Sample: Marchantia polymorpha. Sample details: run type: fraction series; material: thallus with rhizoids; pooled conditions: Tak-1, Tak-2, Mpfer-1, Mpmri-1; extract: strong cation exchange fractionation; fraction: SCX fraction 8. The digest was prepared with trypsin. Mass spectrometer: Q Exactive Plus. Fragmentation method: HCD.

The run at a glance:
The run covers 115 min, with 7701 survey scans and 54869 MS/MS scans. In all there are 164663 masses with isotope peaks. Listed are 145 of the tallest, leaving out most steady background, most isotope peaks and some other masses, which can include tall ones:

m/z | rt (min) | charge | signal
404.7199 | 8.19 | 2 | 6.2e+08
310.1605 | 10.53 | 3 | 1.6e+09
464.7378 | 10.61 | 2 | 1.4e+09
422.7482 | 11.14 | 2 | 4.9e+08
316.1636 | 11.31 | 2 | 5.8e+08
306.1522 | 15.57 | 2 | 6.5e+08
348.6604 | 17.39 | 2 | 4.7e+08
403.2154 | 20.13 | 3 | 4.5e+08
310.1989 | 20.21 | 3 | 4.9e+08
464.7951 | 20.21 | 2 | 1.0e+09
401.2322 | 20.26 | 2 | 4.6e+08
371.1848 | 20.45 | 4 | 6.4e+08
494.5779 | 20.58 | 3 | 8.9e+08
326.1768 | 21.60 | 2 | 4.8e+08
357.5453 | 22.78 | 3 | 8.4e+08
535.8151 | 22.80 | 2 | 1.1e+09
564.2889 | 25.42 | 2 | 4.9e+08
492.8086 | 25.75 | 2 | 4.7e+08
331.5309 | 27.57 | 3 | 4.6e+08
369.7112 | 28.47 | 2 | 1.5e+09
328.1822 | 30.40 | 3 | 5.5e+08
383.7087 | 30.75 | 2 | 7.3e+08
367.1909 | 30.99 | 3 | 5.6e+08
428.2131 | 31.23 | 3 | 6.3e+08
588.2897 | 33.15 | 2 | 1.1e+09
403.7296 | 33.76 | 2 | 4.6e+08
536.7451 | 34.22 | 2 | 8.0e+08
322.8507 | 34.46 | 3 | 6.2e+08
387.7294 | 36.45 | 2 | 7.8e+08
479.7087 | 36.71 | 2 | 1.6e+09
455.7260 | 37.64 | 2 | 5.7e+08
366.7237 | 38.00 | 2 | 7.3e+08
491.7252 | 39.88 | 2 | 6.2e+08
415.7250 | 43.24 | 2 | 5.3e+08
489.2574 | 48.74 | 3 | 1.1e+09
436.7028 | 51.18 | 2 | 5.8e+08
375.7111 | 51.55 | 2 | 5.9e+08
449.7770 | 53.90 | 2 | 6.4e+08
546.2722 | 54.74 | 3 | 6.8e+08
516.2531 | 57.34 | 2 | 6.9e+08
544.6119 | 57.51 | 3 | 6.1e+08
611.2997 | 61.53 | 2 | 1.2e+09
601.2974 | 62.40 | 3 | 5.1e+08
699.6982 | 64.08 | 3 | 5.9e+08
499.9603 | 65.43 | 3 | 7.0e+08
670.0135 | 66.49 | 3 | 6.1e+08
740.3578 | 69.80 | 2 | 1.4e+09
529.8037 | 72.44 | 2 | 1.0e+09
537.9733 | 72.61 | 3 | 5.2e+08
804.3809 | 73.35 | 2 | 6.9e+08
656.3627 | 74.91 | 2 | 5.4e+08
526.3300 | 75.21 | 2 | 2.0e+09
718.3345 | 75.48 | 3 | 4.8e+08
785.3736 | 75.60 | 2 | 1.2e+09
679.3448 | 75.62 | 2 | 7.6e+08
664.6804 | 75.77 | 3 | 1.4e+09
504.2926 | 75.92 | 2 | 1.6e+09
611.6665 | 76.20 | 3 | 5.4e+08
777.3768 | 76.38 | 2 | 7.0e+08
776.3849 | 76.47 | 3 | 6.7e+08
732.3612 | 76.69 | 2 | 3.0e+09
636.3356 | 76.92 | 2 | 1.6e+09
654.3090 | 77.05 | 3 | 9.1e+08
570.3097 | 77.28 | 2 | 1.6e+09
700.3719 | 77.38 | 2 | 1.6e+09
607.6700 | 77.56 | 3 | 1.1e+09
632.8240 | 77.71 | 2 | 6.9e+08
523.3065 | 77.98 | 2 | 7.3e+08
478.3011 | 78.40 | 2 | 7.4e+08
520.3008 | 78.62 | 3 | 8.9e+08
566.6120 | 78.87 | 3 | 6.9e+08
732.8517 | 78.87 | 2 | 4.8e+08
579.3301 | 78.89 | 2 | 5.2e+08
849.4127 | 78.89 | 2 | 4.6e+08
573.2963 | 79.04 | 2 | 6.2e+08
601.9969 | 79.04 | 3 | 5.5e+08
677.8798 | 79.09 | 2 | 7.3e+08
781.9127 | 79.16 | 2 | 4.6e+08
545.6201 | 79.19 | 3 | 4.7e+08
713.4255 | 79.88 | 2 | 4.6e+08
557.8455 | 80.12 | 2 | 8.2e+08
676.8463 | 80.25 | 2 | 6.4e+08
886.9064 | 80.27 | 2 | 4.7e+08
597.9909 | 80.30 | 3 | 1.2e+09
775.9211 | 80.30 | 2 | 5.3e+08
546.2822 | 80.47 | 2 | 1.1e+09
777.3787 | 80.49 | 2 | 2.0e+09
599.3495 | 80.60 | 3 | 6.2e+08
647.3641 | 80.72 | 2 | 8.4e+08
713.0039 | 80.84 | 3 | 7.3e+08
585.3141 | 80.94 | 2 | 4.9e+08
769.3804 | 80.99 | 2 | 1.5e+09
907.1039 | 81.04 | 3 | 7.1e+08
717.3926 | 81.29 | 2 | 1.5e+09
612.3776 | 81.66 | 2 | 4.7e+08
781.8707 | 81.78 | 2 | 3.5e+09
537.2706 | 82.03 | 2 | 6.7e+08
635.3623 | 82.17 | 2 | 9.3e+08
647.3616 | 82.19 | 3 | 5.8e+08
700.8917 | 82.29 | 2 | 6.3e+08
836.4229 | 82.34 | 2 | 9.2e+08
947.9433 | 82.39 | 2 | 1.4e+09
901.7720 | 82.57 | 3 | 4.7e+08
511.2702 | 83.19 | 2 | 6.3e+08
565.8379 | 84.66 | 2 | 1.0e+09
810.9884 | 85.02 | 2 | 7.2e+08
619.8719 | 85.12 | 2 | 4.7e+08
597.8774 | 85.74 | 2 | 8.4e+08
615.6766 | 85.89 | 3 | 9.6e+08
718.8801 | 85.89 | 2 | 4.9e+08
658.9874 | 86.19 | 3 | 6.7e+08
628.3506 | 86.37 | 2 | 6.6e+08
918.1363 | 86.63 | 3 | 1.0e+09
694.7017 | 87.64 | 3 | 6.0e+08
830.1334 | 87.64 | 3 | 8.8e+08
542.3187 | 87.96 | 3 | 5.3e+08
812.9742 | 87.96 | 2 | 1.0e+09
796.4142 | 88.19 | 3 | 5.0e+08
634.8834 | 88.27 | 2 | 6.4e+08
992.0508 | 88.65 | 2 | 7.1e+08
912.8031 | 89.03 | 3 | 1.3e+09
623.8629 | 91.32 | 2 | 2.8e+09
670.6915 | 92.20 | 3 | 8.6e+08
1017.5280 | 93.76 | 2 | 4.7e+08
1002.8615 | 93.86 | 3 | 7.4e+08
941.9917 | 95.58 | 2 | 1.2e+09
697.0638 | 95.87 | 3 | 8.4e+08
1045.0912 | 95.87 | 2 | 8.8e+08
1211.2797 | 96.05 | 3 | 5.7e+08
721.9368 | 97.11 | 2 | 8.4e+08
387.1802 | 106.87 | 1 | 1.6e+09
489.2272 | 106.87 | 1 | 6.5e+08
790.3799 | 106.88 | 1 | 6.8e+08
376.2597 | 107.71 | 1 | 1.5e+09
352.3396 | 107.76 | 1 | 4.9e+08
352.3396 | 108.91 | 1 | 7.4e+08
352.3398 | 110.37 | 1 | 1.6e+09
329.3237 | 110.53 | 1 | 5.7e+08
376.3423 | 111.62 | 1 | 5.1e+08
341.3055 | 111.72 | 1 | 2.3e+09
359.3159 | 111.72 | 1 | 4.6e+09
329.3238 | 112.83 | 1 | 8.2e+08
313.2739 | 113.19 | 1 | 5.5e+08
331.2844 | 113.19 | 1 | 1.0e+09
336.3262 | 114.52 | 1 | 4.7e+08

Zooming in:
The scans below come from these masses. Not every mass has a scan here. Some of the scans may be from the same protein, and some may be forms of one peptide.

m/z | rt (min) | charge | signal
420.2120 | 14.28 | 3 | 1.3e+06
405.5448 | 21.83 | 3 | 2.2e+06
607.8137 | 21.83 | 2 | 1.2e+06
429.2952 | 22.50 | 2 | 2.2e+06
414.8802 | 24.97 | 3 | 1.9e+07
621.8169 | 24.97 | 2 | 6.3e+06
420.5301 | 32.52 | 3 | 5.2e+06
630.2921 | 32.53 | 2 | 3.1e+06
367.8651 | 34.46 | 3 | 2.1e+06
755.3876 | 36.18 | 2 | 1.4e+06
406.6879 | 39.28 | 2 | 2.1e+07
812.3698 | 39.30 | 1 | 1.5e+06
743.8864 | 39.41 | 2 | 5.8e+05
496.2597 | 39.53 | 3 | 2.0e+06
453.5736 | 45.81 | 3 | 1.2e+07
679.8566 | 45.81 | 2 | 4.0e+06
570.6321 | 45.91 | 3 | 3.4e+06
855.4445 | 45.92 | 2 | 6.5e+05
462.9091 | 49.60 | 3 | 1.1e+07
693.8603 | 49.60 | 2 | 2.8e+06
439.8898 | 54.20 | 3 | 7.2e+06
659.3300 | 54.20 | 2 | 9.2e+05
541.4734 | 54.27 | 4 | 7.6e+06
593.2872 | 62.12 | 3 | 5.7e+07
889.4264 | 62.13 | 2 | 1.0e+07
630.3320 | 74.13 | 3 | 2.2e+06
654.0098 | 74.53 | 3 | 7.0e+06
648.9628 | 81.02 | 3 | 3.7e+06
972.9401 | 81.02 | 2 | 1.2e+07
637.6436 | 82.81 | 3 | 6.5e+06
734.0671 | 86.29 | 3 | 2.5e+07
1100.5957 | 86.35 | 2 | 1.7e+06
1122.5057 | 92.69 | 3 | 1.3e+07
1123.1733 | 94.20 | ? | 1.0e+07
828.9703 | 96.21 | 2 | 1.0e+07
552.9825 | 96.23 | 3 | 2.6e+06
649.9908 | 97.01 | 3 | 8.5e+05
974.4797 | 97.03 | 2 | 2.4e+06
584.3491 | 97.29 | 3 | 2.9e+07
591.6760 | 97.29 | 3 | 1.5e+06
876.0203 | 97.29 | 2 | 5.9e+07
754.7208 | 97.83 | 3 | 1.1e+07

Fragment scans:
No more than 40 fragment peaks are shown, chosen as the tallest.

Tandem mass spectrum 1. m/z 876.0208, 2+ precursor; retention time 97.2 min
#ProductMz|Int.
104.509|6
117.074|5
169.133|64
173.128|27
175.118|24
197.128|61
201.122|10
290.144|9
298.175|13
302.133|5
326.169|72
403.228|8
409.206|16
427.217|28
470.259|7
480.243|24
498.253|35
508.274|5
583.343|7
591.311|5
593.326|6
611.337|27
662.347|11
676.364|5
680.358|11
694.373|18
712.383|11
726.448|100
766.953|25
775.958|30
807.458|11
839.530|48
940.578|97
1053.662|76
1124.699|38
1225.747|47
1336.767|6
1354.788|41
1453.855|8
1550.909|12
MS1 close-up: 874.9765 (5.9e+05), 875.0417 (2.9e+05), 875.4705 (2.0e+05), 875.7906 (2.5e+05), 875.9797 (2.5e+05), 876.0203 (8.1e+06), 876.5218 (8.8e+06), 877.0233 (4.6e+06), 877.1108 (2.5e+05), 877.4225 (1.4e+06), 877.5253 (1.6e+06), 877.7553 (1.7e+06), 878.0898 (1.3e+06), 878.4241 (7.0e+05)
Likeliest peptide: SIPVETALTLPLLIDR (almost certain)
Source protein: Uncharacterized protein (AXG93_517s1380, A0A176VJN6)
Assignments:
internal PV-CO 169.133
a2 173.128
y1 175.118
internal PV 197.128
b2 201.122
y2 290.144
b3 298.175
internal ETA 302.133
internal PVE 326.169
y3 403.228
internal PVET 427.217
internal PVETA 498.253
b5-H2O 508.274
internal PVETAL 611.337
b7-H2O 680.358
y6 726.448
y14-H2O 2+ 766.953
y14 2+ 775.958
y7 839.530
y8 940.578
y9 1053.662
y10 1124.699
y11 1225.747
y12-H2O 1336.767
y12 1354.788
y13 1453.855
y14 1550.909

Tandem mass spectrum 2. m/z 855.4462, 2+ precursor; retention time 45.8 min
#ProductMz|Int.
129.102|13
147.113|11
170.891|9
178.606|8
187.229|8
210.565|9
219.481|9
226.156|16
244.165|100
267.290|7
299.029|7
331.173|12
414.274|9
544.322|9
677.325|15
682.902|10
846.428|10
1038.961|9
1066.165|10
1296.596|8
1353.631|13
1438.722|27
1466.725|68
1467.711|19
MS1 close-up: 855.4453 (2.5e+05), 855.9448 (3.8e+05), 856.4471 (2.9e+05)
Likeliest peptide: SSRPQTPEVGAGEGLPK (highly likely)
Source protein: Uncharacterized protein (AXG93_517s1380, A0A176VJN6)
Assignments:
y1-H2O 129.102
y1 147.113
y2-H2O 226.156
y2 244.165
b3 331.173
y4 414.274
b14 2+ 677.325
prec-H2O 2+ 846.428
b14 1353.631
a15 1438.722
b15 1466.725

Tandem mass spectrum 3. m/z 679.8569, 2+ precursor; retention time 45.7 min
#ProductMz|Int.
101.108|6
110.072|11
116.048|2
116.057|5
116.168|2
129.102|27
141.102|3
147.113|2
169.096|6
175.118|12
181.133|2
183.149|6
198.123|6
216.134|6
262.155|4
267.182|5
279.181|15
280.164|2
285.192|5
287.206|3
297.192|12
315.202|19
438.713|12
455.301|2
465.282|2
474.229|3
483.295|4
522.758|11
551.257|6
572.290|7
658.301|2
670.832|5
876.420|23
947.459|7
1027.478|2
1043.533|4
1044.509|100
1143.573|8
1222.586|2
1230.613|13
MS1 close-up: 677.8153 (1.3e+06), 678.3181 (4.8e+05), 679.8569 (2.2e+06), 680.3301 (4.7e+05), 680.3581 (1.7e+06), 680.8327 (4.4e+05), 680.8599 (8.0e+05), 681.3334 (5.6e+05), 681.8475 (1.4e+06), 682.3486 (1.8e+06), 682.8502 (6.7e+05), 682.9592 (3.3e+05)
Likeliest peptide: KSVPAPVEGFGDR (almost certain)
Source protein: Uncharacterized protein (AXG93_517s1380, A0A176VJN6)
Assignments:
a1 101.108
internal PA-CO 141.102
internal PA 169.096
y1 175.118
b2-H2O 198.123
b2 216.134
a3 287.206
b3-H2O 297.192
b3 315.202
y8 2+ 438.713
b5-H2O 465.282
y9 2+ 474.229
b5 483.295
y10 2+ 522.758
y5 551.257
y11 2+ 572.290
y8 876.420
y9 947.459
y10-NH3 1027.478
y10 1044.509
y11 1143.573
y12 1230.613

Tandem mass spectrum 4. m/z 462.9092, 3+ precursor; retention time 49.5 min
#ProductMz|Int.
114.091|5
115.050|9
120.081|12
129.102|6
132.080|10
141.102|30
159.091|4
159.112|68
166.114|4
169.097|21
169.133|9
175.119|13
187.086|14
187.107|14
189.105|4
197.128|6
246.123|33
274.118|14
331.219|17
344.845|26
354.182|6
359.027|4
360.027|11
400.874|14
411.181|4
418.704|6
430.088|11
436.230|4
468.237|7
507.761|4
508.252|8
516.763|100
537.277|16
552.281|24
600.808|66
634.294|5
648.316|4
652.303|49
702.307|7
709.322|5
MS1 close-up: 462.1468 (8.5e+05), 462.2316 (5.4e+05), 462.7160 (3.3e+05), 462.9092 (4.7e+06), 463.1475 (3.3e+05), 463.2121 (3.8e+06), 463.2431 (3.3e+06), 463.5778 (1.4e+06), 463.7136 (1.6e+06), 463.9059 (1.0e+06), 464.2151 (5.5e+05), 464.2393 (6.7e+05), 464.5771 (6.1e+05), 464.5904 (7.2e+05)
Likeliest peptide: SVPAPVEGFGDRR (almost certain)
Source protein: Uncharacterized protein (AXG93_517s1380, A0A176VJN6)
Assignments:
immonium F 120.081
a2 159.112
y2 2+ 166.114
b2-H2O 169.097
internal VP-CO 169.133
y1 175.119
b2 187.107
internal VP 197.128
y2 331.219
y6 2+ 354.182
y11 3+ 400.874
y7 2+ 418.704
y8 2+ 468.237
y9-H2O 2+ 507.761
y9-NH3 2+ 508.252
y9 2+ 516.763
y10 2+ 552.281
y11 2+ 600.808

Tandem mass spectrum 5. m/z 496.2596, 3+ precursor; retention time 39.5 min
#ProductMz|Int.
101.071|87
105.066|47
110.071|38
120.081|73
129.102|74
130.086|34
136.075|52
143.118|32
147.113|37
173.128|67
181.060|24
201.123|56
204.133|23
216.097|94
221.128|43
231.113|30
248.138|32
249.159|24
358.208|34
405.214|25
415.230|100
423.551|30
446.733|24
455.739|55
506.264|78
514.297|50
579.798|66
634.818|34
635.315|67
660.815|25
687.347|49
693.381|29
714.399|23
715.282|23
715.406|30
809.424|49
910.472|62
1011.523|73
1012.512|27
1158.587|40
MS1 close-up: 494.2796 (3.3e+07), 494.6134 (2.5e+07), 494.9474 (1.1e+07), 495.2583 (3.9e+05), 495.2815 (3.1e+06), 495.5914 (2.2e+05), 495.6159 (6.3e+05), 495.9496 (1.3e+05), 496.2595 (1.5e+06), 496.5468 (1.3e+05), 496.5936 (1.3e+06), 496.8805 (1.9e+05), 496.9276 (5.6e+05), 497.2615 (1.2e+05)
Likeliest peptide: ISQFTTGTHVGPGGK (almost certain)
Source protein: Uncharacterized protein (AXG93_517s1380, A0A176VJN6)
Assignments:
immonium Q 101.071
immonium H 110.071
immonium F 120.081
y1-H2O 129.102
y1-NH3 130.086
y1 147.113
a2 173.128
b2 201.123
y2 204.133
internal SQ 216.097
y4 358.208
y9 2+ 405.214
y5 415.230
y10-H2O 2+ 446.733
y10 2+ 455.739
y11 2+ 506.264
y6 514.297
y12 2+ 579.798
y13-H2O 2+ 634.818
y13-NH3 2+ 635.315
y14 2+ 687.347
y9 809.424
y10 910.472
y11 1011.523
y12 1158.587

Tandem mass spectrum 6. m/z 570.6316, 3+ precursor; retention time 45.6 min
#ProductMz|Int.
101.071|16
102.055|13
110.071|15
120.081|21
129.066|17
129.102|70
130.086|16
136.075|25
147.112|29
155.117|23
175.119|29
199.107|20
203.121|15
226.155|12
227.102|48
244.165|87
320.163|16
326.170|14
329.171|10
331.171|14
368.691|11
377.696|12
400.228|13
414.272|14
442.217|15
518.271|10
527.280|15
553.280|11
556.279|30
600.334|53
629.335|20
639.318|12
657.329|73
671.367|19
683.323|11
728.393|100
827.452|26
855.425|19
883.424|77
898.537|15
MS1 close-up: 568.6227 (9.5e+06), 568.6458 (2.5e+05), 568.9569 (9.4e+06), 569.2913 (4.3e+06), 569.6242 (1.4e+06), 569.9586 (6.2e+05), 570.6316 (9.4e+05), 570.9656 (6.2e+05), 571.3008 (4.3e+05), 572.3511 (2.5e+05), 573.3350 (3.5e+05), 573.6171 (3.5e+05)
Same neutral mass as scan 2, in a different charge state and at about the same time. Recurring here: that scan's b3, y1, y2 and y4.
Likeliest peptide: SSRPQTPEVGAGEGLPK (almost certain)
Source protein: Uncharacterized protein (AXG93_517s1380, A0A176VJN6)
Assignments:
immonium Q 101.071
immonium E 102.055
internal GA 129.066
y1-H2O 129.102
y1-NH3 130.086
y1 147.112
internal TP 199.107
y2-H2O 226.155
internal PE 227.102
y2 244.165
b6-H2O 2+ 320.163
internal PEV 326.170
b6 2+ 329.171
b3 331.171
b7-H2O 2+ 368.691
b7 2+ 377.696
y4 414.272
b8 2+ 442.217
y11-H2O 2+ 518.271
y11 2+ 527.280
b5 556.279
y6 600.334
a6 629.335
b6-H2O 639.318
b6 657.329
y7 671.367
y8 728.393
y9 827.452
a8 855.425
b8 883.424

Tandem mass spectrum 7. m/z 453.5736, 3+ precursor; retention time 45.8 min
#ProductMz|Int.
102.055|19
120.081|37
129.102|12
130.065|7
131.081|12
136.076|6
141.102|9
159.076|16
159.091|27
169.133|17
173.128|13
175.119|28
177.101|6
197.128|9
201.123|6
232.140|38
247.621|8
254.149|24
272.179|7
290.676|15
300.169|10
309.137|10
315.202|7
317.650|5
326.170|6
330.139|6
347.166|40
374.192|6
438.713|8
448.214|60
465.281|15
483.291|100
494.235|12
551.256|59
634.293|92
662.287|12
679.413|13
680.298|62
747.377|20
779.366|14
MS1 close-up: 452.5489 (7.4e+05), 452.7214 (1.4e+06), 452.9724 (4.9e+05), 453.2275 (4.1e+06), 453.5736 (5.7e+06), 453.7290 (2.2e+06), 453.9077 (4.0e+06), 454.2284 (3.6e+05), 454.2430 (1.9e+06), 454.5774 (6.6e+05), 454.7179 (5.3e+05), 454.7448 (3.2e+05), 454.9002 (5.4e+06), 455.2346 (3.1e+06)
Same neutral mass as scan 3, in a different charge state and at about the same time. Recurring here: that scan's b3, b5, y1, y5 and y8 2+.
Likeliest peptide: KSVPAPVEGFGDR (almost certain)
Source protein: Uncharacterized protein (AXG93_517s1380, A0A176VJN6)
Assignments:
immonium E 102.055
immonium F 120.081
internal VP-CO 169.133
y1 175.119
internal VP 197.128
y4 2+ 247.621
b6 2+ 290.676
b3 315.202
internal PVE 326.170
y3-NH3 330.139
y3 347.166
y8 2+ 438.713
b5-H2O 465.281
b5 483.291
y4 494.235
y5 551.256
y6-H2O 662.287
b7 679.413
y6 680.298
y7 779.366

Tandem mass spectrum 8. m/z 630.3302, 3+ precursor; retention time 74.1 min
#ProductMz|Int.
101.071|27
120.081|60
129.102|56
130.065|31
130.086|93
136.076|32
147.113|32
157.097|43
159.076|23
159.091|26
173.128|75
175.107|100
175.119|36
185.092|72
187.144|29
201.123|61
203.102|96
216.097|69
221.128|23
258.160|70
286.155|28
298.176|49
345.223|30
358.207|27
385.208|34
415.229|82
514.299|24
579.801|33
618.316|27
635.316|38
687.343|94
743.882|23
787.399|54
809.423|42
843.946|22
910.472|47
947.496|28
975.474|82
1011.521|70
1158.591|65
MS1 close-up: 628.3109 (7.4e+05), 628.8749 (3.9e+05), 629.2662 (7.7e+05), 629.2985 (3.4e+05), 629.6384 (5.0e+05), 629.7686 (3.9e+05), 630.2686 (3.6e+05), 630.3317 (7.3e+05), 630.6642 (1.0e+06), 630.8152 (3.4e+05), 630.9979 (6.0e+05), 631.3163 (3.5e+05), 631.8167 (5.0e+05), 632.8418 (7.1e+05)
Relative to scan 5, the neutral mass is about 402.21 Da heavier. The peaks in common include that scan's y5, y6, y9, y10, y11, y12, y12 2+ and y14 2+.
Likeliest peptide: TTLSISQFTTGTHVGPGGK (almost certain)
Source protein: Uncharacterized protein (AXG93_517s1380, A0A176VJN6)
Assignments:
immonium Q 101.071
immonium F 120.081
y1-H2O 129.102
y1-NH3 130.086
y1 147.113
internal VG 157.097
internal TG 159.076
internal LS-CO 173.128
a2 175.107
b2-H2O 185.092
internal LS 201.123
b2 203.102
internal SQ 216.097
b3-H2O 298.176
y4 358.207
b4-H2O 385.208
y5 415.229
y6 514.299
y12 2+ 579.801
y13-NH3 2+ 635.316
y14 2+ 687.343
y15 2+ 743.882
y16 2+ 787.399
y9 809.423
y17 2+ 843.946
y10 910.472
y11 1011.521
y12 1158.591

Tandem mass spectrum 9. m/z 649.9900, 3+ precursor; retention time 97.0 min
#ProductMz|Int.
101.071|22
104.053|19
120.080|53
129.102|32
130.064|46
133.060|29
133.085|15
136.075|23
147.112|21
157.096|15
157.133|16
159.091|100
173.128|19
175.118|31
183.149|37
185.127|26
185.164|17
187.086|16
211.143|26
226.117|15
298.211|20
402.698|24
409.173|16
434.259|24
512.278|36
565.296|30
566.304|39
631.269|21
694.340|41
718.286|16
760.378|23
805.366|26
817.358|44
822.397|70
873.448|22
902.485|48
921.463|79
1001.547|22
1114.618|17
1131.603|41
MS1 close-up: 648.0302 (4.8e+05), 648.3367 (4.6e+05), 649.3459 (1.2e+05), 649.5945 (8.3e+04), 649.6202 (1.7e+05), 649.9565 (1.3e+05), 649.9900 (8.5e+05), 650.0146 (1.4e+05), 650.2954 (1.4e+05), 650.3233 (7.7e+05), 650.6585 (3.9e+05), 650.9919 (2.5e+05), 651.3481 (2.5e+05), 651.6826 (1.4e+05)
Likeliest peptide: VGDDLMWPLVQEMSTVK (almost certain)
Source protein: Senescence domain-containing protein (AXG93_2062s1380, A0A176VEW2)
Assignments:
immonium Q 101.071
immonium M 104.053
a2 129.102
y1 147.112
b2 157.096
immonium W 159.091
internal PL-CO 183.149
internal PL 211.143
y7-H2O 2+ 402.698
y4 434.259
y5 565.296
y10 2+ 566.304
b6 631.269
y6 694.340
y7-NH3 805.366
b7 817.358
y7 822.397
y8 921.463
y10 1131.603

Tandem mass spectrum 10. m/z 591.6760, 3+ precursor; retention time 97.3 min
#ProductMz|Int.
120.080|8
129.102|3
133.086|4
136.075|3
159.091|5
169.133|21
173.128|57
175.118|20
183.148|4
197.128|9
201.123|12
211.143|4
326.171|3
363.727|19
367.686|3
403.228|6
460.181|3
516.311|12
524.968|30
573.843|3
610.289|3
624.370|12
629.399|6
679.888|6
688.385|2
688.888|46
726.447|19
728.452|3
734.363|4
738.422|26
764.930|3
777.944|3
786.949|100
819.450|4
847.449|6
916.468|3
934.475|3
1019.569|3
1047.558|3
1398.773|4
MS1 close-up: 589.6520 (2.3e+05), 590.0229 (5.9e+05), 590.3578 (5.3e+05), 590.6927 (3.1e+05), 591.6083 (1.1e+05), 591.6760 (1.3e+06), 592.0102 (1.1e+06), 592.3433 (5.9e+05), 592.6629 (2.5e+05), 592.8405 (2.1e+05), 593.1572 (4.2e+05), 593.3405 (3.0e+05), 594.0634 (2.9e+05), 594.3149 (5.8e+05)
Likeliest peptide: no reliable match

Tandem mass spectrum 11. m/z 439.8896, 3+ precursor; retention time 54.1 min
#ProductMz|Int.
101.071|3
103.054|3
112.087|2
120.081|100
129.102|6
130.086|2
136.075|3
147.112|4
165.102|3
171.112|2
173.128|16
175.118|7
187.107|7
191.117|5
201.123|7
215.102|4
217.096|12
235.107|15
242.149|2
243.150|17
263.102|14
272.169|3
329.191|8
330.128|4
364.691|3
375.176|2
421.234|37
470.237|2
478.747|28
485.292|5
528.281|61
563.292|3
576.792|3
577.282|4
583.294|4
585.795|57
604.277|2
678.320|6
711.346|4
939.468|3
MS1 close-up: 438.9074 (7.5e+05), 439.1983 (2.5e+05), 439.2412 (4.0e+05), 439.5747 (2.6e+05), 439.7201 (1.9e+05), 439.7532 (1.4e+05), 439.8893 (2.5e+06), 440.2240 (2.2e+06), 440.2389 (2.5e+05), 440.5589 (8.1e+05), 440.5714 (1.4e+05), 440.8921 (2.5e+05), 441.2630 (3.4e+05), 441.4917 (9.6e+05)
Likeliest peptide: FDVDLQDRPGR (almost certain)
Source protein: Uncharacterized protein (AXG93_517s1380, A0A176VJN6)
Assignments:
immonium Q 101.071
immonium R-NH3 112.087
immonium F 120.081
y3 2+ 165.102
y1 175.118
internal DV-CO 187.107
internal DV 215.102
a2 235.107
internal LQ 242.149
y4 2+ 243.150
b2 263.102
y3 329.191
internal DVD 330.128
y6 2+ 364.691
y7 2+ 421.234
y8-NH3 2+ 470.237
y8 2+ 478.747
y4 485.292
y9 2+ 528.281
y10-H2O 2+ 576.792
y10-NH3 2+ 577.282
y5-NH3 583.294
y10 2+ 585.795
y6-NH3 711.346
y8-NH3 939.468

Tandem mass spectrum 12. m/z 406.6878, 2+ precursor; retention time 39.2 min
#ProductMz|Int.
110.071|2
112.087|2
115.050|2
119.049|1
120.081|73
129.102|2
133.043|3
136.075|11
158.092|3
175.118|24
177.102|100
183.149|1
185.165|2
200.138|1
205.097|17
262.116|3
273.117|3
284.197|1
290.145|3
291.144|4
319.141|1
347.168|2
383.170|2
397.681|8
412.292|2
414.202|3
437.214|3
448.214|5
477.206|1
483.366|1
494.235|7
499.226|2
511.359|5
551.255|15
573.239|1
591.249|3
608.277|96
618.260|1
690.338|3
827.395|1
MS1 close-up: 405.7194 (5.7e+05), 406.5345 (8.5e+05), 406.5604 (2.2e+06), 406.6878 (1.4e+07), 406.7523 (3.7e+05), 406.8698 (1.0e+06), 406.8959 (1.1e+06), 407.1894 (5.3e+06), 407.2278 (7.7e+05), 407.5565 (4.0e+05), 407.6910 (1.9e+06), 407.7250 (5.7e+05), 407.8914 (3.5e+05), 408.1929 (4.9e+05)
Likeliest peptide: GFGGGFDR (almost certain)
Source protein: Uncharacterized protein (AXG93_517s1380, A0A176VJN6)
Assignments:
immonium R-NH3 112.087
internal GG 115.050
immonium F 120.081
y1-NH3 158.092
y1 175.118
a2 177.102
b2 205.097
b3 262.116
y2-NH3 273.117
y2 290.145
a4 291.144
b4 319.141
prec-H2O 2+ 397.681
y3 437.214
y4-NH3 477.206
y4 494.235
y5 551.255
y6-NH3 591.249
y6 608.277

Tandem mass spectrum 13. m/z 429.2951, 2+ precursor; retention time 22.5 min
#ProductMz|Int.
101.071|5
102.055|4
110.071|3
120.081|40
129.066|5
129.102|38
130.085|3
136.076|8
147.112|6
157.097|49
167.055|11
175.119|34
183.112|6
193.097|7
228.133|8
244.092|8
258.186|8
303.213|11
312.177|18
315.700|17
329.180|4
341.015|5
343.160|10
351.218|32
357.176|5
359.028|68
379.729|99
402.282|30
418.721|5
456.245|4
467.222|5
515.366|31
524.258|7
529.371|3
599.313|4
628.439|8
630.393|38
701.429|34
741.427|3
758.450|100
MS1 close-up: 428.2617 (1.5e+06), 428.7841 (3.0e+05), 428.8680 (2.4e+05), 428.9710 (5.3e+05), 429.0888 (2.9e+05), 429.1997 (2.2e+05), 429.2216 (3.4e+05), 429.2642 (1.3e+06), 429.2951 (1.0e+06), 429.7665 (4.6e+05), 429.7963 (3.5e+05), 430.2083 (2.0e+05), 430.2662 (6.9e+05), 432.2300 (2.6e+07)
Likeliest peptide: TKVVVIAK (about even)
Source protein: Senescence domain-containing protein (AXG93_2062s1380, A0A176VEW2), if the peptide is right
Assignments:
y1-H2O 129.102
y1-NH3 130.085
y1 147.112
y5 529.371
y6 628.439
Apparently also in the isolation window: VGADIVKR (2+), giving b2 157.097, y1 175.119, b3 228.133, y2 303.213, b4 343.160, y3 402.282, b5 456.245, y4 515.366, y5 630.393, y6 701.429, y7 758.450

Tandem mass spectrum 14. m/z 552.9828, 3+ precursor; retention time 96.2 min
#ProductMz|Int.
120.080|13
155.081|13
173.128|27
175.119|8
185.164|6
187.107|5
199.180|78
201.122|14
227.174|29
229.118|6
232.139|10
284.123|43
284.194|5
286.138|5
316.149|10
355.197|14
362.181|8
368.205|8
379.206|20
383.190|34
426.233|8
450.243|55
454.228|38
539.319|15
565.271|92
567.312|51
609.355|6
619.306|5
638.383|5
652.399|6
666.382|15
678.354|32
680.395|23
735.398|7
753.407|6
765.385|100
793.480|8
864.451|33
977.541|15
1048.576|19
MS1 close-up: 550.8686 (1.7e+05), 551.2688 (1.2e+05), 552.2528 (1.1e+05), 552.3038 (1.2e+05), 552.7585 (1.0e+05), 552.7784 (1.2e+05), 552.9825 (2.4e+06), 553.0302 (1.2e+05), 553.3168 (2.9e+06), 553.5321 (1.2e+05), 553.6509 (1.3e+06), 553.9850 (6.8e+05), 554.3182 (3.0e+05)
Likeliest peptide: LLPGEVALVSLDAFGR (almost certain)
Source protein: Senescence domain-containing protein (AXG93_2062s1380, A0A176VEW2)
Assignments:
immonium F 120.080
internal PG 155.081
internal SL-CO 173.128
y1 175.119
internal VS 187.107
a2 199.180
internal SL 201.122
b2 227.174
internal EV 229.118
y2 232.139
internal PGE 284.123
internal VAL 284.194
internal GEV 286.138
internal SLD 316.149
y3-NH3 362.181
y3 379.206
internal PGEV 383.190
y4 450.243
internal PGEVA 454.228
y5 565.271
internal PGEVAL 567.312
b6 609.355
a7 652.399
y6 678.354
b7 680.395
y7 765.385
b8 793.480
y8 864.451
y9 977.541
y10 1048.576

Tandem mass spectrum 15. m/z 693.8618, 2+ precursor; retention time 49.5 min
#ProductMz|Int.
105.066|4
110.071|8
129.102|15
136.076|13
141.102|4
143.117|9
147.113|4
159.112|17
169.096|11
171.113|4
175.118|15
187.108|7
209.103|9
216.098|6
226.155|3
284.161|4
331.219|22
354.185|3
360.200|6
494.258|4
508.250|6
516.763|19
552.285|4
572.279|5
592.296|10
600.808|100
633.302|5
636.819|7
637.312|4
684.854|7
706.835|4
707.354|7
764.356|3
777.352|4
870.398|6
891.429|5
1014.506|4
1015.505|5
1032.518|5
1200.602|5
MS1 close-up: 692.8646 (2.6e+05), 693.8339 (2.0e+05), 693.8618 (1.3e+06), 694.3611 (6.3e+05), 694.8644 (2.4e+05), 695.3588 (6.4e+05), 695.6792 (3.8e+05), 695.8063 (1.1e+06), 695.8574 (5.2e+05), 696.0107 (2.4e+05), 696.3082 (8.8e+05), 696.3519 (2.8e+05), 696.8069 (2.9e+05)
Same neutral mass as scan 4, in a different charge state and at about the same time. Recurring here: scan 4's b2, y1, y2, y6 2+, y9 2+, y10 2+ and y11 2+.
Likeliest peptide: SVPAPVEGFGDRR (almost certain)
Source protein: Uncharacterized protein (AXG93_517s1380, A0A176VJN6)
Assignments:
a2 159.112
b2-H2O 169.096
y1 175.118
b2 187.108
b3 284.161
y2 331.219
y6 2+ 354.185
internal PAPVE 494.258
y9-NH3 2+ 508.250
y9 2+ 516.763
y10 2+ 552.285
y11-NH3 2+ 592.296
y11 2+ 600.808
y5-NH3 633.302
prec-H2O 2+ 684.854
y6 707.354
y9-H2O 1014.506
y9 1032.518
y11 1200.602

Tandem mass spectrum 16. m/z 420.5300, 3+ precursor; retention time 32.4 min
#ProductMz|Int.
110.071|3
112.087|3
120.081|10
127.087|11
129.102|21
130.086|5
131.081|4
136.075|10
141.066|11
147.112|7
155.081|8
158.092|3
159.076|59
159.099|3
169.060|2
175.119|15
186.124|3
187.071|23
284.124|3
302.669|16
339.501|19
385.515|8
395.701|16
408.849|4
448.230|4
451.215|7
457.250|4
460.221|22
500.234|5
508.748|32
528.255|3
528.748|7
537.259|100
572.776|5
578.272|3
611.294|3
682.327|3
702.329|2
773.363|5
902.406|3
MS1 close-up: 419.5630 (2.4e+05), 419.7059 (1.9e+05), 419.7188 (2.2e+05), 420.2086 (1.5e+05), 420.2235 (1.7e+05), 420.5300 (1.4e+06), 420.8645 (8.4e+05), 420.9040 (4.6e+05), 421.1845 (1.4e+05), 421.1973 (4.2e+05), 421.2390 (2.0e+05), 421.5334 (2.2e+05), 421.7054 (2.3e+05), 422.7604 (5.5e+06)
Likeliest peptide: DAGPEADRWSR (almost certain)
Source protein: Uncharacterized protein (AXG93_517s1380, A0A176VJN6)
Assignments:
immonium R-NH3 112.087
internal GP-CO 127.087
internal GP 155.081
y1-NH3 158.092
a2 159.076
b2-H2O 169.060
y1 175.119
b2 187.071
internal GPE 284.124
y4 2+ 302.669
y8 3+ 339.501
y6 2+ 395.701
y3 448.230
y7-H2O 2+ 451.215
y7 2+ 460.221
y8-NH3 2+ 500.234
y8 2+ 508.748
y9-H2O 2+ 528.255
y9-NH3 2+ 528.748
y9 2+ 537.259
y10 2+ 572.776
y5-NH3 702.329
y6-NH3 773.363
y7-NH3 902.406

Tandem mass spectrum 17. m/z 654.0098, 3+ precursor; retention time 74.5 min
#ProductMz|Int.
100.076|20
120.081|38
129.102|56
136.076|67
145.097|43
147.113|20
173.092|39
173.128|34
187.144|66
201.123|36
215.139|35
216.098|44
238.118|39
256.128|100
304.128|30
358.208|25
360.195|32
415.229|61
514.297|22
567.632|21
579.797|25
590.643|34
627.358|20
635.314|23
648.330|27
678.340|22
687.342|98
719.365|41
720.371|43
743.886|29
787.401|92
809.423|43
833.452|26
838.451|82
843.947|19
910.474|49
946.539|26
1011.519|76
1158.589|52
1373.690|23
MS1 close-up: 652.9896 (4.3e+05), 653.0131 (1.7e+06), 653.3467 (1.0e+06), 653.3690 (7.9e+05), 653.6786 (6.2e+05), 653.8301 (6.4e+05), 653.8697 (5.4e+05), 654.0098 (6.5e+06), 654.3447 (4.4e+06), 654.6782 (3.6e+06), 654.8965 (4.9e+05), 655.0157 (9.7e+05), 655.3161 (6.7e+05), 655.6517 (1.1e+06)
Compared with scan 8, this peptide measures about 71.04 Da heavier. The peaks in common include scan 8's y10, y11, y12, y12 2+, y14 2+, y15 2+, y16 2+ and y17 2+.
Likeliest peptide: ATTLSISQFTTGTHVGPGGK (almost certain)
Source protein: Uncharacterized protein (AXG93_517s1380, A0A176VJN6)
Assignments:
immonium F 120.081
y1-H2O 129.102
a2 145.097
y1 147.113
b2 173.092
internal LS-CO 173.128
internal TL-CO 187.144
internal LS 201.123
internal TL 215.139
internal SQ 216.098
b3-H2O 256.128
y4 358.208
y5 415.229
y6 514.297
y12 2+ 579.797
y13-NH3 2+ 635.314
prec-NH3 3+ 648.330
y14-H2O 2+ 678.340
y14 2+ 687.342
y15 2+ 743.886
y16 2+ 787.401
y9 809.423
y17 2+ 843.947
y10 910.474
y11 1011.519
y12 1158.589
y14 1373.690

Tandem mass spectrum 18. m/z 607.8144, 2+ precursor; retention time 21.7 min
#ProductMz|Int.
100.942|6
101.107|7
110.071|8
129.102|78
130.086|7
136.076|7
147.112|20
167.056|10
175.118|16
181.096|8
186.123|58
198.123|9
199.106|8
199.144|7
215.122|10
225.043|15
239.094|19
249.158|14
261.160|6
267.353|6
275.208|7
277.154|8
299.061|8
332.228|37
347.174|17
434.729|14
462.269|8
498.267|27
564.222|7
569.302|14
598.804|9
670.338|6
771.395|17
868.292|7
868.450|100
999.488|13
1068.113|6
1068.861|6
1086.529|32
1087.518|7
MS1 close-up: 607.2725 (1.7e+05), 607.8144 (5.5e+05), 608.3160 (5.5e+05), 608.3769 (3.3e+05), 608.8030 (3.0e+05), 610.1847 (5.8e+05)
Likeliest peptide: KSMPTTAPPER (almost certain)
Source protein: Uncharacterized protein (AXG93_517s1380, A0A176VJN6)
Assignments:
a1 101.107
y1 175.118
b2-H2O 198.123
b2-NH3 199.106
b3 347.174
y8 2+ 434.729
y4 498.267
y5 569.302
prec-H2O 2+ 598.804
y7 771.395
y8 868.450
y9 999.488
y10 1086.529

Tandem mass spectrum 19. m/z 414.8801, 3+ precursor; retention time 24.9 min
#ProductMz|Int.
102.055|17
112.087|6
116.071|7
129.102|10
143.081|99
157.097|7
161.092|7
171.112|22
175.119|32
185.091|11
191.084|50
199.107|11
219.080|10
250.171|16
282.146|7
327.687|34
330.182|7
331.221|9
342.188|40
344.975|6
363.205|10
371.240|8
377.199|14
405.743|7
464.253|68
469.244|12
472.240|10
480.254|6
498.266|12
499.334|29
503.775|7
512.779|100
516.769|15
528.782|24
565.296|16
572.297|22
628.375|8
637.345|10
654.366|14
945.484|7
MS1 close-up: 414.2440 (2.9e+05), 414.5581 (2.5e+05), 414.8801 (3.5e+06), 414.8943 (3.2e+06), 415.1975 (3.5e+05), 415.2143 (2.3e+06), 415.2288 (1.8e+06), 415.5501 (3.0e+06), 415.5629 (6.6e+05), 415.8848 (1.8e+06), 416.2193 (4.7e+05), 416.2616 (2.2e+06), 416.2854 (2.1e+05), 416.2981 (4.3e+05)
Likeliest peptide: SMPTTAPPERR (almost certain)
Source protein: Uncharacterized protein (AXG93_517s1380, A0A176VJN6)
Assignments:
immonium E 102.055
immonium R-NH3 112.087
internal PT-CO 171.112
y1 175.119
a2 191.084
internal PT 199.107
b2 219.080
y5 2+ 327.687
y2 331.221
y9 3+ 342.188
y6 2+ 363.205
y8 2+ 464.253
internal PPER 480.254
y9-H2O 2+ 503.775
y9 2+ 512.779
internal PTTAPP 565.296
y5-NH3 637.345
y5 654.366

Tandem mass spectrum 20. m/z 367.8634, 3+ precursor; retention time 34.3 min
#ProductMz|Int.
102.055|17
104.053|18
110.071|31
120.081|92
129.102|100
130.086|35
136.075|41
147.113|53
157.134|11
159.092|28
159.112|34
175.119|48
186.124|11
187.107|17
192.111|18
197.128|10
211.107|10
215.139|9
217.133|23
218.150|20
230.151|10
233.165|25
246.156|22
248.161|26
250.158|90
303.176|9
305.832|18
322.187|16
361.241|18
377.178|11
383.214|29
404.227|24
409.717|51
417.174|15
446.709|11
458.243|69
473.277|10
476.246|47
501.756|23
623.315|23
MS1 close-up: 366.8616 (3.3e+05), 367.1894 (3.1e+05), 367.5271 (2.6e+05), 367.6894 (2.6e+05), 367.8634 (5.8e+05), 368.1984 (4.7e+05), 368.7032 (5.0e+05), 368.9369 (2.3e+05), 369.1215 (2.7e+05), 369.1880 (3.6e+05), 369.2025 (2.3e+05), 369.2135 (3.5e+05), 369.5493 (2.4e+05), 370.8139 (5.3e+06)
Likeliest peptide: VSPFGDARPR (almost certain)
Source protein: Uncharacterized protein (AXG93_517s1380, A0A176VJN6)
Assignments:
immonium F 120.081
a2 159.112
y1 175.119
b2 187.107
y4 2+ 250.158
y8 3+ 305.832
y7 2+ 409.717
internal PFGD 417.174
y8 2+ 458.243
y9 2+ 501.756

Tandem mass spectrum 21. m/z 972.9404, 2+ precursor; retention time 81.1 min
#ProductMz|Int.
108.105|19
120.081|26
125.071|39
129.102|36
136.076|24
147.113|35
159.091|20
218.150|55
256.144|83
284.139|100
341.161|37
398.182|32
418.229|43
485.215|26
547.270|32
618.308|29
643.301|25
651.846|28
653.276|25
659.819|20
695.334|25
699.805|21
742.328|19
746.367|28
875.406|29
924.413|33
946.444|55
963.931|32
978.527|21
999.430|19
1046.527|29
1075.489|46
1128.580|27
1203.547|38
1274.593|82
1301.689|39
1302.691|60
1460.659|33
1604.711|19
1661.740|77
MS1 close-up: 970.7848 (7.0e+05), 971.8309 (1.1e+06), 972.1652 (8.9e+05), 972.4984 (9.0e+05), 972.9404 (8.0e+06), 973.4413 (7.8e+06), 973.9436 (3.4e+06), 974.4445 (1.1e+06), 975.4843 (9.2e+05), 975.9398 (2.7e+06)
Likeliest peptide: PWGGSWAQEAEQAEAEAK (almost certain)
Source protein: Uncharacterized protein (AXG93_517s1380, A0A176VJN6)
Assignments:
y1-H2O 129.102
y1 147.113
immonium W 159.091
y2 218.150
a2 256.144
b2 284.139
b3 341.161
b4 398.182
y4 418.229
b5 485.215
y5 547.270
y6 618.308
b6-H2O 653.276
b7 742.328
y7 746.367
y8 875.406
y17 2+ 924.413
y9 946.444
prec-H2O 2+ 963.931
b9 999.430
y10 1075.489
y11 1203.547
y12 1274.593
y13 1460.659
y15 1604.711
y16 1661.740

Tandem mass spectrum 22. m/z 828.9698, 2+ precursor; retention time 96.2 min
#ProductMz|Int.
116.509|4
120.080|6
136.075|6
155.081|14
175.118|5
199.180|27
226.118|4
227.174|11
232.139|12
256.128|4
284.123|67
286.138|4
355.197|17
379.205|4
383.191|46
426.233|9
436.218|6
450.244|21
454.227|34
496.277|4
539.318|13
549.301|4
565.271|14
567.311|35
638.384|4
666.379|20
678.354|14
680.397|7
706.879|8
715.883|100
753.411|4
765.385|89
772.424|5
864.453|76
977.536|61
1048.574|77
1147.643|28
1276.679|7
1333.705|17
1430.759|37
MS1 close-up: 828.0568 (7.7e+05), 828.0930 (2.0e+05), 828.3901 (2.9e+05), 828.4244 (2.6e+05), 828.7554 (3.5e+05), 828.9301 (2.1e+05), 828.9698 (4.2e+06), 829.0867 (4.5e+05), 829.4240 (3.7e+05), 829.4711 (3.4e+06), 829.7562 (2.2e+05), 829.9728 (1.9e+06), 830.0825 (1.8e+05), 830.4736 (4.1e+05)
The same neutral mass as scan 14, at another charge and at about the same time. Recurring here: that scan's y3, y4, y5, y6, y7, y8, y9 and y10.
Likeliest peptide: LLPGEVALVSLDAFGR (almost certain)
Source protein: Senescence domain-containing protein (AXG93_2062s1380, A0A176VEW2)
Assignments:
immonium F 120.080
internal PG 155.081
y1 175.118
a2 199.180
b2 227.174
y2 232.139
internal PGE 284.123
internal GEV 286.138
y3 379.205
internal PGEV 383.191
y4 450.244
internal PGEVA 454.227
y5 565.271
internal PGEVAL 567.311
y6 678.354
b7 680.397
y14-H2O 2+ 706.879
y14 2+ 715.883
y7 765.385
y15 2+ 772.424
y8 864.453
y9 977.536
y10 1048.574
y11 1147.643
y12 1276.679
y13 1333.705
y14 1430.759

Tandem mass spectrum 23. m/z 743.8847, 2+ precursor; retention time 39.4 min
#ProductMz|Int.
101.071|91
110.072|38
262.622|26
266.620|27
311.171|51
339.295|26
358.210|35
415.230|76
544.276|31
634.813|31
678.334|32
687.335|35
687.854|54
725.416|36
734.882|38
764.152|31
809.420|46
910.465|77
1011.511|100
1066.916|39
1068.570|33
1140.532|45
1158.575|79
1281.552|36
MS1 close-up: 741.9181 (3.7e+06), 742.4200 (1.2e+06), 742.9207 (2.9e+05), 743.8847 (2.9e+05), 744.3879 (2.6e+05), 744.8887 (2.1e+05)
The same neutral mass as scan 5, in a different charge state and at about the same time. The peaks in common include scan 5's y4, y5, y9, y10, y11, y12 and y14 2+.
Likeliest peptide: ISQFTTGTHVGPGGK (almost certain)
Source protein: Uncharacterized protein (AXG93_517s1380, A0A176VJN6)
Assignments:
immonium Q 101.071
immonium H 110.072
b3-H2O 311.171
y4 358.210
y5 415.230
y13-H2O 2+ 634.813
b6 678.334
y14 2+ 687.335
prec-H2O 2+ 734.882
y9 809.420
y10 910.465
y11 1011.511
y12 1158.575

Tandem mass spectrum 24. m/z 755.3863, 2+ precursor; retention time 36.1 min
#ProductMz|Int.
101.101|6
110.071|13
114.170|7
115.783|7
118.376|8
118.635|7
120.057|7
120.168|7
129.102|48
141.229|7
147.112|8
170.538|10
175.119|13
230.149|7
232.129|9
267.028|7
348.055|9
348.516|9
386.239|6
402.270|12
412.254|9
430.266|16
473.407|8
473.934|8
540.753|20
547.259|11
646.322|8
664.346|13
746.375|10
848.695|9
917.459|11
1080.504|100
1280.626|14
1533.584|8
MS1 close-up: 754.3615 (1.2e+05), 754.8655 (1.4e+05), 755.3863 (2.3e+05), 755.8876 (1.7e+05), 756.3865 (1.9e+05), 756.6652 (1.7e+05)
Likeliest peptide: KTSLPSSYVGSGGGGR (highly likely)
Source protein: Uncharacterized protein (AXG93_517s1380, A0A176VJN6)
Assignments:
y1 175.119
b2 230.149
a4 402.270
b4-H2O 412.254
b4 430.266
y12 2+ 540.753
y7 547.259
y8 646.322
prec-H2O 2+ 746.375
y12 1080.504
y14 1280.626

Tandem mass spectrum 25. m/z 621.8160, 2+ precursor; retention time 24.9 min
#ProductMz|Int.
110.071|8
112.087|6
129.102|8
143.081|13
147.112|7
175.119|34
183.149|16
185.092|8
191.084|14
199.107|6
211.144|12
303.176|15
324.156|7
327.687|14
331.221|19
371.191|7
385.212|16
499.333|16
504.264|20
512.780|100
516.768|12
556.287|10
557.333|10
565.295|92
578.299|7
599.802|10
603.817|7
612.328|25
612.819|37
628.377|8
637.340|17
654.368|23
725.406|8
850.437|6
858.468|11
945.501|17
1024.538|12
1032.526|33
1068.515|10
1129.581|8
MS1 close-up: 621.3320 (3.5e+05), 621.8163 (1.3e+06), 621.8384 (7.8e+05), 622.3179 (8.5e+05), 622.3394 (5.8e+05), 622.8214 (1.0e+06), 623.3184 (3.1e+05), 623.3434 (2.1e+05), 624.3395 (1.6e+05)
The same neutral mass as scan 19, at another charge and at about the same time. Shared peaks include scan 19's y1, y2, y5, y5 2+ and y9 2+.
Likeliest peptide: SMPTTAPPERR (almost certain)
Source protein: Uncharacterized protein (AXG93_517s1380, A0A176VJN6)
Assignments:
immonium R-NH3 112.087
y1 175.119
a2 191.084
internal PT 199.107
internal PPE 324.156
y5 2+ 327.687
y2 331.221
internal PTTA 371.191
y9-NH3 2+ 504.264
y9 2+ 512.780
internal PTTAPP 565.295
y10 2+ 578.299
y5-NH3 637.340
y5 654.368
y6 725.406
b10 1068.515

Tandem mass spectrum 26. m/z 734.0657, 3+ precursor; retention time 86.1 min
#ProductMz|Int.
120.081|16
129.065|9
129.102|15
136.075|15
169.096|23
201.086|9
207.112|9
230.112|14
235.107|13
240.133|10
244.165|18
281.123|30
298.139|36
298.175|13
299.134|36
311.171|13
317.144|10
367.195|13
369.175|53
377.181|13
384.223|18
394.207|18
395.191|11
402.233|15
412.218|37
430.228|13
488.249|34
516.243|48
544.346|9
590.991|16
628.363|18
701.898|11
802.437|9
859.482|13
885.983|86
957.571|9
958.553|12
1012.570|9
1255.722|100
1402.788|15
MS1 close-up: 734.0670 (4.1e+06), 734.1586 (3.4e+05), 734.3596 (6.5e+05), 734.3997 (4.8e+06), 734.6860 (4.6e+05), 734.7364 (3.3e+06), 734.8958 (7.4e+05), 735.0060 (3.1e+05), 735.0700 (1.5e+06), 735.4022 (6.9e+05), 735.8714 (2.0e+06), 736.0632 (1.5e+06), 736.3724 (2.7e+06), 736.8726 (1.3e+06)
Likeliest peptide: GATSLPAEAFPSLVESVATKPK (highly likely)
Source protein: Uncharacterized protein (AXG93_517s1380, A0A176VJN6)
Assignments:
immonium F 120.081
b2 129.065
y1-H2O 129.102
internal PA 169.096
internal AE 201.086
b3 230.112
y2 244.165
internal PAE 298.139
internal SLP 298.175
b4-H2O 299.134
b4 317.144
internal PAEA 369.175
a5 402.233
b5-H2O 412.218
b5 430.228
internal PAEAF 516.243
y5 544.346
y12 2+ 628.363
y13 2+ 701.898
y8 859.482
y17 2+ 885.983
y9 958.553
y12 1255.722
y13 1402.788

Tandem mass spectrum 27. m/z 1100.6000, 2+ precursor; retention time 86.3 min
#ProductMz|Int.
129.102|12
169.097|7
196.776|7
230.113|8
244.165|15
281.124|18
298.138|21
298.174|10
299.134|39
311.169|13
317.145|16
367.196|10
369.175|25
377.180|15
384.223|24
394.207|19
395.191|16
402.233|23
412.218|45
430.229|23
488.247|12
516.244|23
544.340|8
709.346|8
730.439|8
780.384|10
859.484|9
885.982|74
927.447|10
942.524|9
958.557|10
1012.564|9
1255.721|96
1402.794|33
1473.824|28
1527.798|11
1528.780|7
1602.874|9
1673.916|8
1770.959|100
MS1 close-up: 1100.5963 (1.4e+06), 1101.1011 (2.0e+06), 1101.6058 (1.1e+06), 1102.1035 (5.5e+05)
The same neutral mass as scan 26, at another charge and at about the same time. Shared peaks include that scan's b5, y2, y5, y8, y9, y12, y13 and y17 2+.
Likeliest peptide: GATSLPAEAFPSLVESVATKPK (almost certain)
Source protein: Uncharacterized protein (AXG93_517s1380, A0A176VJN6)
Assignments:
y1-H2O 129.102
internal PA 169.097
b3 230.113
y2 244.165
internal PAE 298.138
internal SLP 298.174
b4-H2O 299.134
b4 317.145
internal PAEA 369.175
a5 402.233
b5-H2O 412.218
b5 430.229
internal PAEAF 516.244
y5 544.340
b8-H2O 709.346
y7 730.439
b9-H2O 780.384
y8 859.484
y17 2+ 885.982
b10-H2O 927.447
y18 2+ 942.524
y9 958.557
y12 1255.721
y13 1402.794
y14 1473.824
y15 1602.874
y16 1673.916
y17 1770.959

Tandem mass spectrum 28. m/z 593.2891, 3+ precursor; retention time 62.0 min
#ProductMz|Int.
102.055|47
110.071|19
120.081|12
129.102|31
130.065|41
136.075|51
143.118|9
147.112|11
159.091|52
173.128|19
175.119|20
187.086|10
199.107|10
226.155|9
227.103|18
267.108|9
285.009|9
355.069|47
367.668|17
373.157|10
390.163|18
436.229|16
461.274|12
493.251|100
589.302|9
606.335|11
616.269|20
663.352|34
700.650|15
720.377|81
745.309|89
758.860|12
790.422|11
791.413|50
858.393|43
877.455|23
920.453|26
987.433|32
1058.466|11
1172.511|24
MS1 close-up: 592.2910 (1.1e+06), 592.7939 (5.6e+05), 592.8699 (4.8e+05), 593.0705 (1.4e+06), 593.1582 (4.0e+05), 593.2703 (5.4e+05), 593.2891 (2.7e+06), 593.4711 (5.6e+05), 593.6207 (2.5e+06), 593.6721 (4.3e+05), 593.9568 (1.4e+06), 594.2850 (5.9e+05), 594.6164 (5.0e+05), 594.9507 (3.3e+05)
Likeliest peptide: DRTNEEIEAGGLGGGFR (almost certain)
Source protein: Uncharacterized protein (AXG93_517s1380, A0A176VJN6)
Assignments:
immonium E 102.055
immonium F 120.081
y1 175.119
b6 2+ 373.157
y4 436.229
y5 493.251
y6-NH3 589.302
y6 606.335
b5 616.269
y7 663.352
y8 720.377
b6 745.309
y9 791.413
b7 858.393
y10 920.453
b8 987.433
b9 1058.466
b11 1172.511

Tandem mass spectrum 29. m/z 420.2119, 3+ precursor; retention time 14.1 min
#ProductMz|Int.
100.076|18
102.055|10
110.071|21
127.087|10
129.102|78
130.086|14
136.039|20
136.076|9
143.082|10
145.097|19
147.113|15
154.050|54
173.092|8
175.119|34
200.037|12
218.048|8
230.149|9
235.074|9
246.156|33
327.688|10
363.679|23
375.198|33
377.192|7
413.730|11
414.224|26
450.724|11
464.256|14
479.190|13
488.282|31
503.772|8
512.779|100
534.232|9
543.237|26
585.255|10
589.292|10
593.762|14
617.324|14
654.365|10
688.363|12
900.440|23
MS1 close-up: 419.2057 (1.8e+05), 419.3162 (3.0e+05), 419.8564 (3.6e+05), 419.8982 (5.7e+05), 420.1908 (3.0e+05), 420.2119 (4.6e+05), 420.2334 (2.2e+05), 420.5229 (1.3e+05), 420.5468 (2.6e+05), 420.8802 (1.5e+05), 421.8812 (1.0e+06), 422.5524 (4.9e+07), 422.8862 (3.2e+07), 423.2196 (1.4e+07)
Against scan 19, this peptide measures about 16.00 Da heavier. The peaks in common include scan 19's y1, y5, y5 2+, y8 2+ and y9 2+. Shifted by that mass: that scan's b2 to 235.074.
Likeliest peptide: SM(ox)PTTAPPERR (almost certain)
Source protein: Uncharacterized protein (AXG93_517s1380, A0A176VJN6)
Assignments:
immonium E 102.055
y1 175.119
b2 235.074
y5 2+ 327.688
y7 2+ 413.730
y8 2+ 464.256
y9-H2O 2+ 503.772
y9 2+ 512.779
y5 654.365
Apparently also in the isolation window: KTKPDAELEAR (3+), giving b2 230.149, y2 246.156, y3 375.198, y4 488.282, y5 617.324, y6 688.363, y8 900.440

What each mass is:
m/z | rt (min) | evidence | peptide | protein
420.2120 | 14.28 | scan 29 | SM(ox)PTTAPPERR | Uncharacterized protein (A0A176VJN6)
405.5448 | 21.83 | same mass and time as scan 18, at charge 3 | KSMPTTAPPER | Uncharacterized protein (A0A176VJN6)
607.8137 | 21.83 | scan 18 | KSMPTTAPPER | Uncharacterized protein (A0A176VJN6)
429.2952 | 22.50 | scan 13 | TKVVVIAK (uncertain) | Senescence domain-containing protein (A0A176VEW2), if the peptide is right
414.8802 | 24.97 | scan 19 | SMPTTAPPERR | Uncharacterized protein (A0A176VJN6)
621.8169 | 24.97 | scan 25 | SMPTTAPPERR | Uncharacterized protein (A0A176VJN6)
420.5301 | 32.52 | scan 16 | DAGPEADRWSR | Uncharacterized protein (A0A176VJN6)
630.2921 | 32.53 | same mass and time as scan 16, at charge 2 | DAGPEADRWSR | Uncharacterized protein (A0A176VJN6)
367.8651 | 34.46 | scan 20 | VSPFGDARPR | Uncharacterized protein (A0A176VJN6)
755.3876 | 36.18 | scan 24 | KTSLPSSYVGSGGGGR | Uncharacterized protein (A0A176VJN6)
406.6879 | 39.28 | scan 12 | GFGGGFDR | Uncharacterized protein (A0A176VJN6)
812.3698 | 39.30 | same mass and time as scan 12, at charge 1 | GFGGGFDR | Uncharacterized protein (A0A176VJN6)
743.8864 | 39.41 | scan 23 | ISQFTTGTHVGPGGK | Uncharacterized protein (A0A176VJN6)
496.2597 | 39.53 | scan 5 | ISQFTTGTHVGPGGK | Uncharacterized protein (A0A176VJN6)
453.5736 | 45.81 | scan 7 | KSVPAPVEGFGDR | Uncharacterized protein (A0A176VJN6)
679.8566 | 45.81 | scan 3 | KSVPAPVEGFGDR | Uncharacterized protein (A0A176VJN6)
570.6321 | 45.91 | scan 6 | SSRPQTPEVGAGEGLPK | Uncharacterized protein (A0A176VJN6)
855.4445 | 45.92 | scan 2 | SSRPQTPEVGAGEGLPK | Uncharacterized protein (A0A176VJN6)
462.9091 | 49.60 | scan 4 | SVPAPVEGFGDRR | Uncharacterized protein (A0A176VJN6)
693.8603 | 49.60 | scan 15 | SVPAPVEGFGDRR | Uncharacterized protein (A0A176VJN6)
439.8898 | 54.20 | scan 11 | FDVDLQDRPGR | Uncharacterized protein (A0A176VJN6)
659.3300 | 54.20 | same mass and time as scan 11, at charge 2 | FDVDLQDRPGR | Uncharacterized protein (A0A176VJN6)
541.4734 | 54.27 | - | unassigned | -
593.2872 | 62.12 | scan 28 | DRTNEEIEAGGLGGGFR | Uncharacterized protein (A0A176VJN6)
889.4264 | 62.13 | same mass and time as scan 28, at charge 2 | DRTNEEIEAGGLGGGFR | Uncharacterized protein (A0A176VJN6)
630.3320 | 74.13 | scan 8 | TTLSISQFTTGTHVGPGGK | Uncharacterized protein (A0A176VJN6)
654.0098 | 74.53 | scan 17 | ATTLSISQFTTGTHVGPGGK | Uncharacterized protein (A0A176VJN6)
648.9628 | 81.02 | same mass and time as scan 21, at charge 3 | PWGGSWAQEAEQAEAEAK | Uncharacterized protein (A0A176VJN6)
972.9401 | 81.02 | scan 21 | PWGGSWAQEAEQAEAEAK | Uncharacterized protein (A0A176VJN6)
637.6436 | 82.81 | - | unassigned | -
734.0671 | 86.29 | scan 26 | GATSLPAEAFPSLVESVATKPK | Uncharacterized protein (A0A176VJN6)
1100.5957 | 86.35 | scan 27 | GATSLPAEAFPSLVESVATKPK | Uncharacterized protein (A0A176VJN6)
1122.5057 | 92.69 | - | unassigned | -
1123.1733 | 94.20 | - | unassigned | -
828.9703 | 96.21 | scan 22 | LLPGEVALVSLDAFGR | Senescence domain-containing protein (A0A176VEW2)
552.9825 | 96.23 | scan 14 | LLPGEVALVSLDAFGR | Senescence domain-containing protein (A0A176VEW2)
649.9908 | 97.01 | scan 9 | VGDDLMWPLVQEMSTVK | Senescence domain-containing protein (A0A176VEW2)
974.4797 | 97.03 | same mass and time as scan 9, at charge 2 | VGDDLMWPLVQEMSTVK | Senescence domain-containing protein (A0A176VEW2)
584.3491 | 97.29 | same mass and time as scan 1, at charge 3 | SIPVETALTLPLLIDR | Uncharacterized protein (A0A176VJN6)
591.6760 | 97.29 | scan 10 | unassigned | -
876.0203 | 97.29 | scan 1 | SIPVETALTLPLLIDR | Uncharacterized protein (A0A176VJN6)
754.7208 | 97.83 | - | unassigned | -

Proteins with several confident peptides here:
- Scans 1, 2, 3, 4, 5, 6, 7, 8, 11, 12, 15, 16, 17, 18, 19, 20, 21, 23, 24, 25, 26, 27, 28 and 29: 17 peptides of Uncharacterized protein (AXG93_517s1380, A0A176VJN6). These scans cover residues 4-21, 24-45, 49-68, 92-108, 137-144, 177-192, 228-241, 278-289, 301-311, 336-351, 435-451, 456-465 and 481-491 of its 508 residues.
- Scans 9, 14 and 22: 2 peptides of Senescence domain-containing protein (AXG93_2062s1380, A0A176VEW2). These scans cover residues 158-174 and 415-430 of its 519 residues. Scan 13 may belong here too.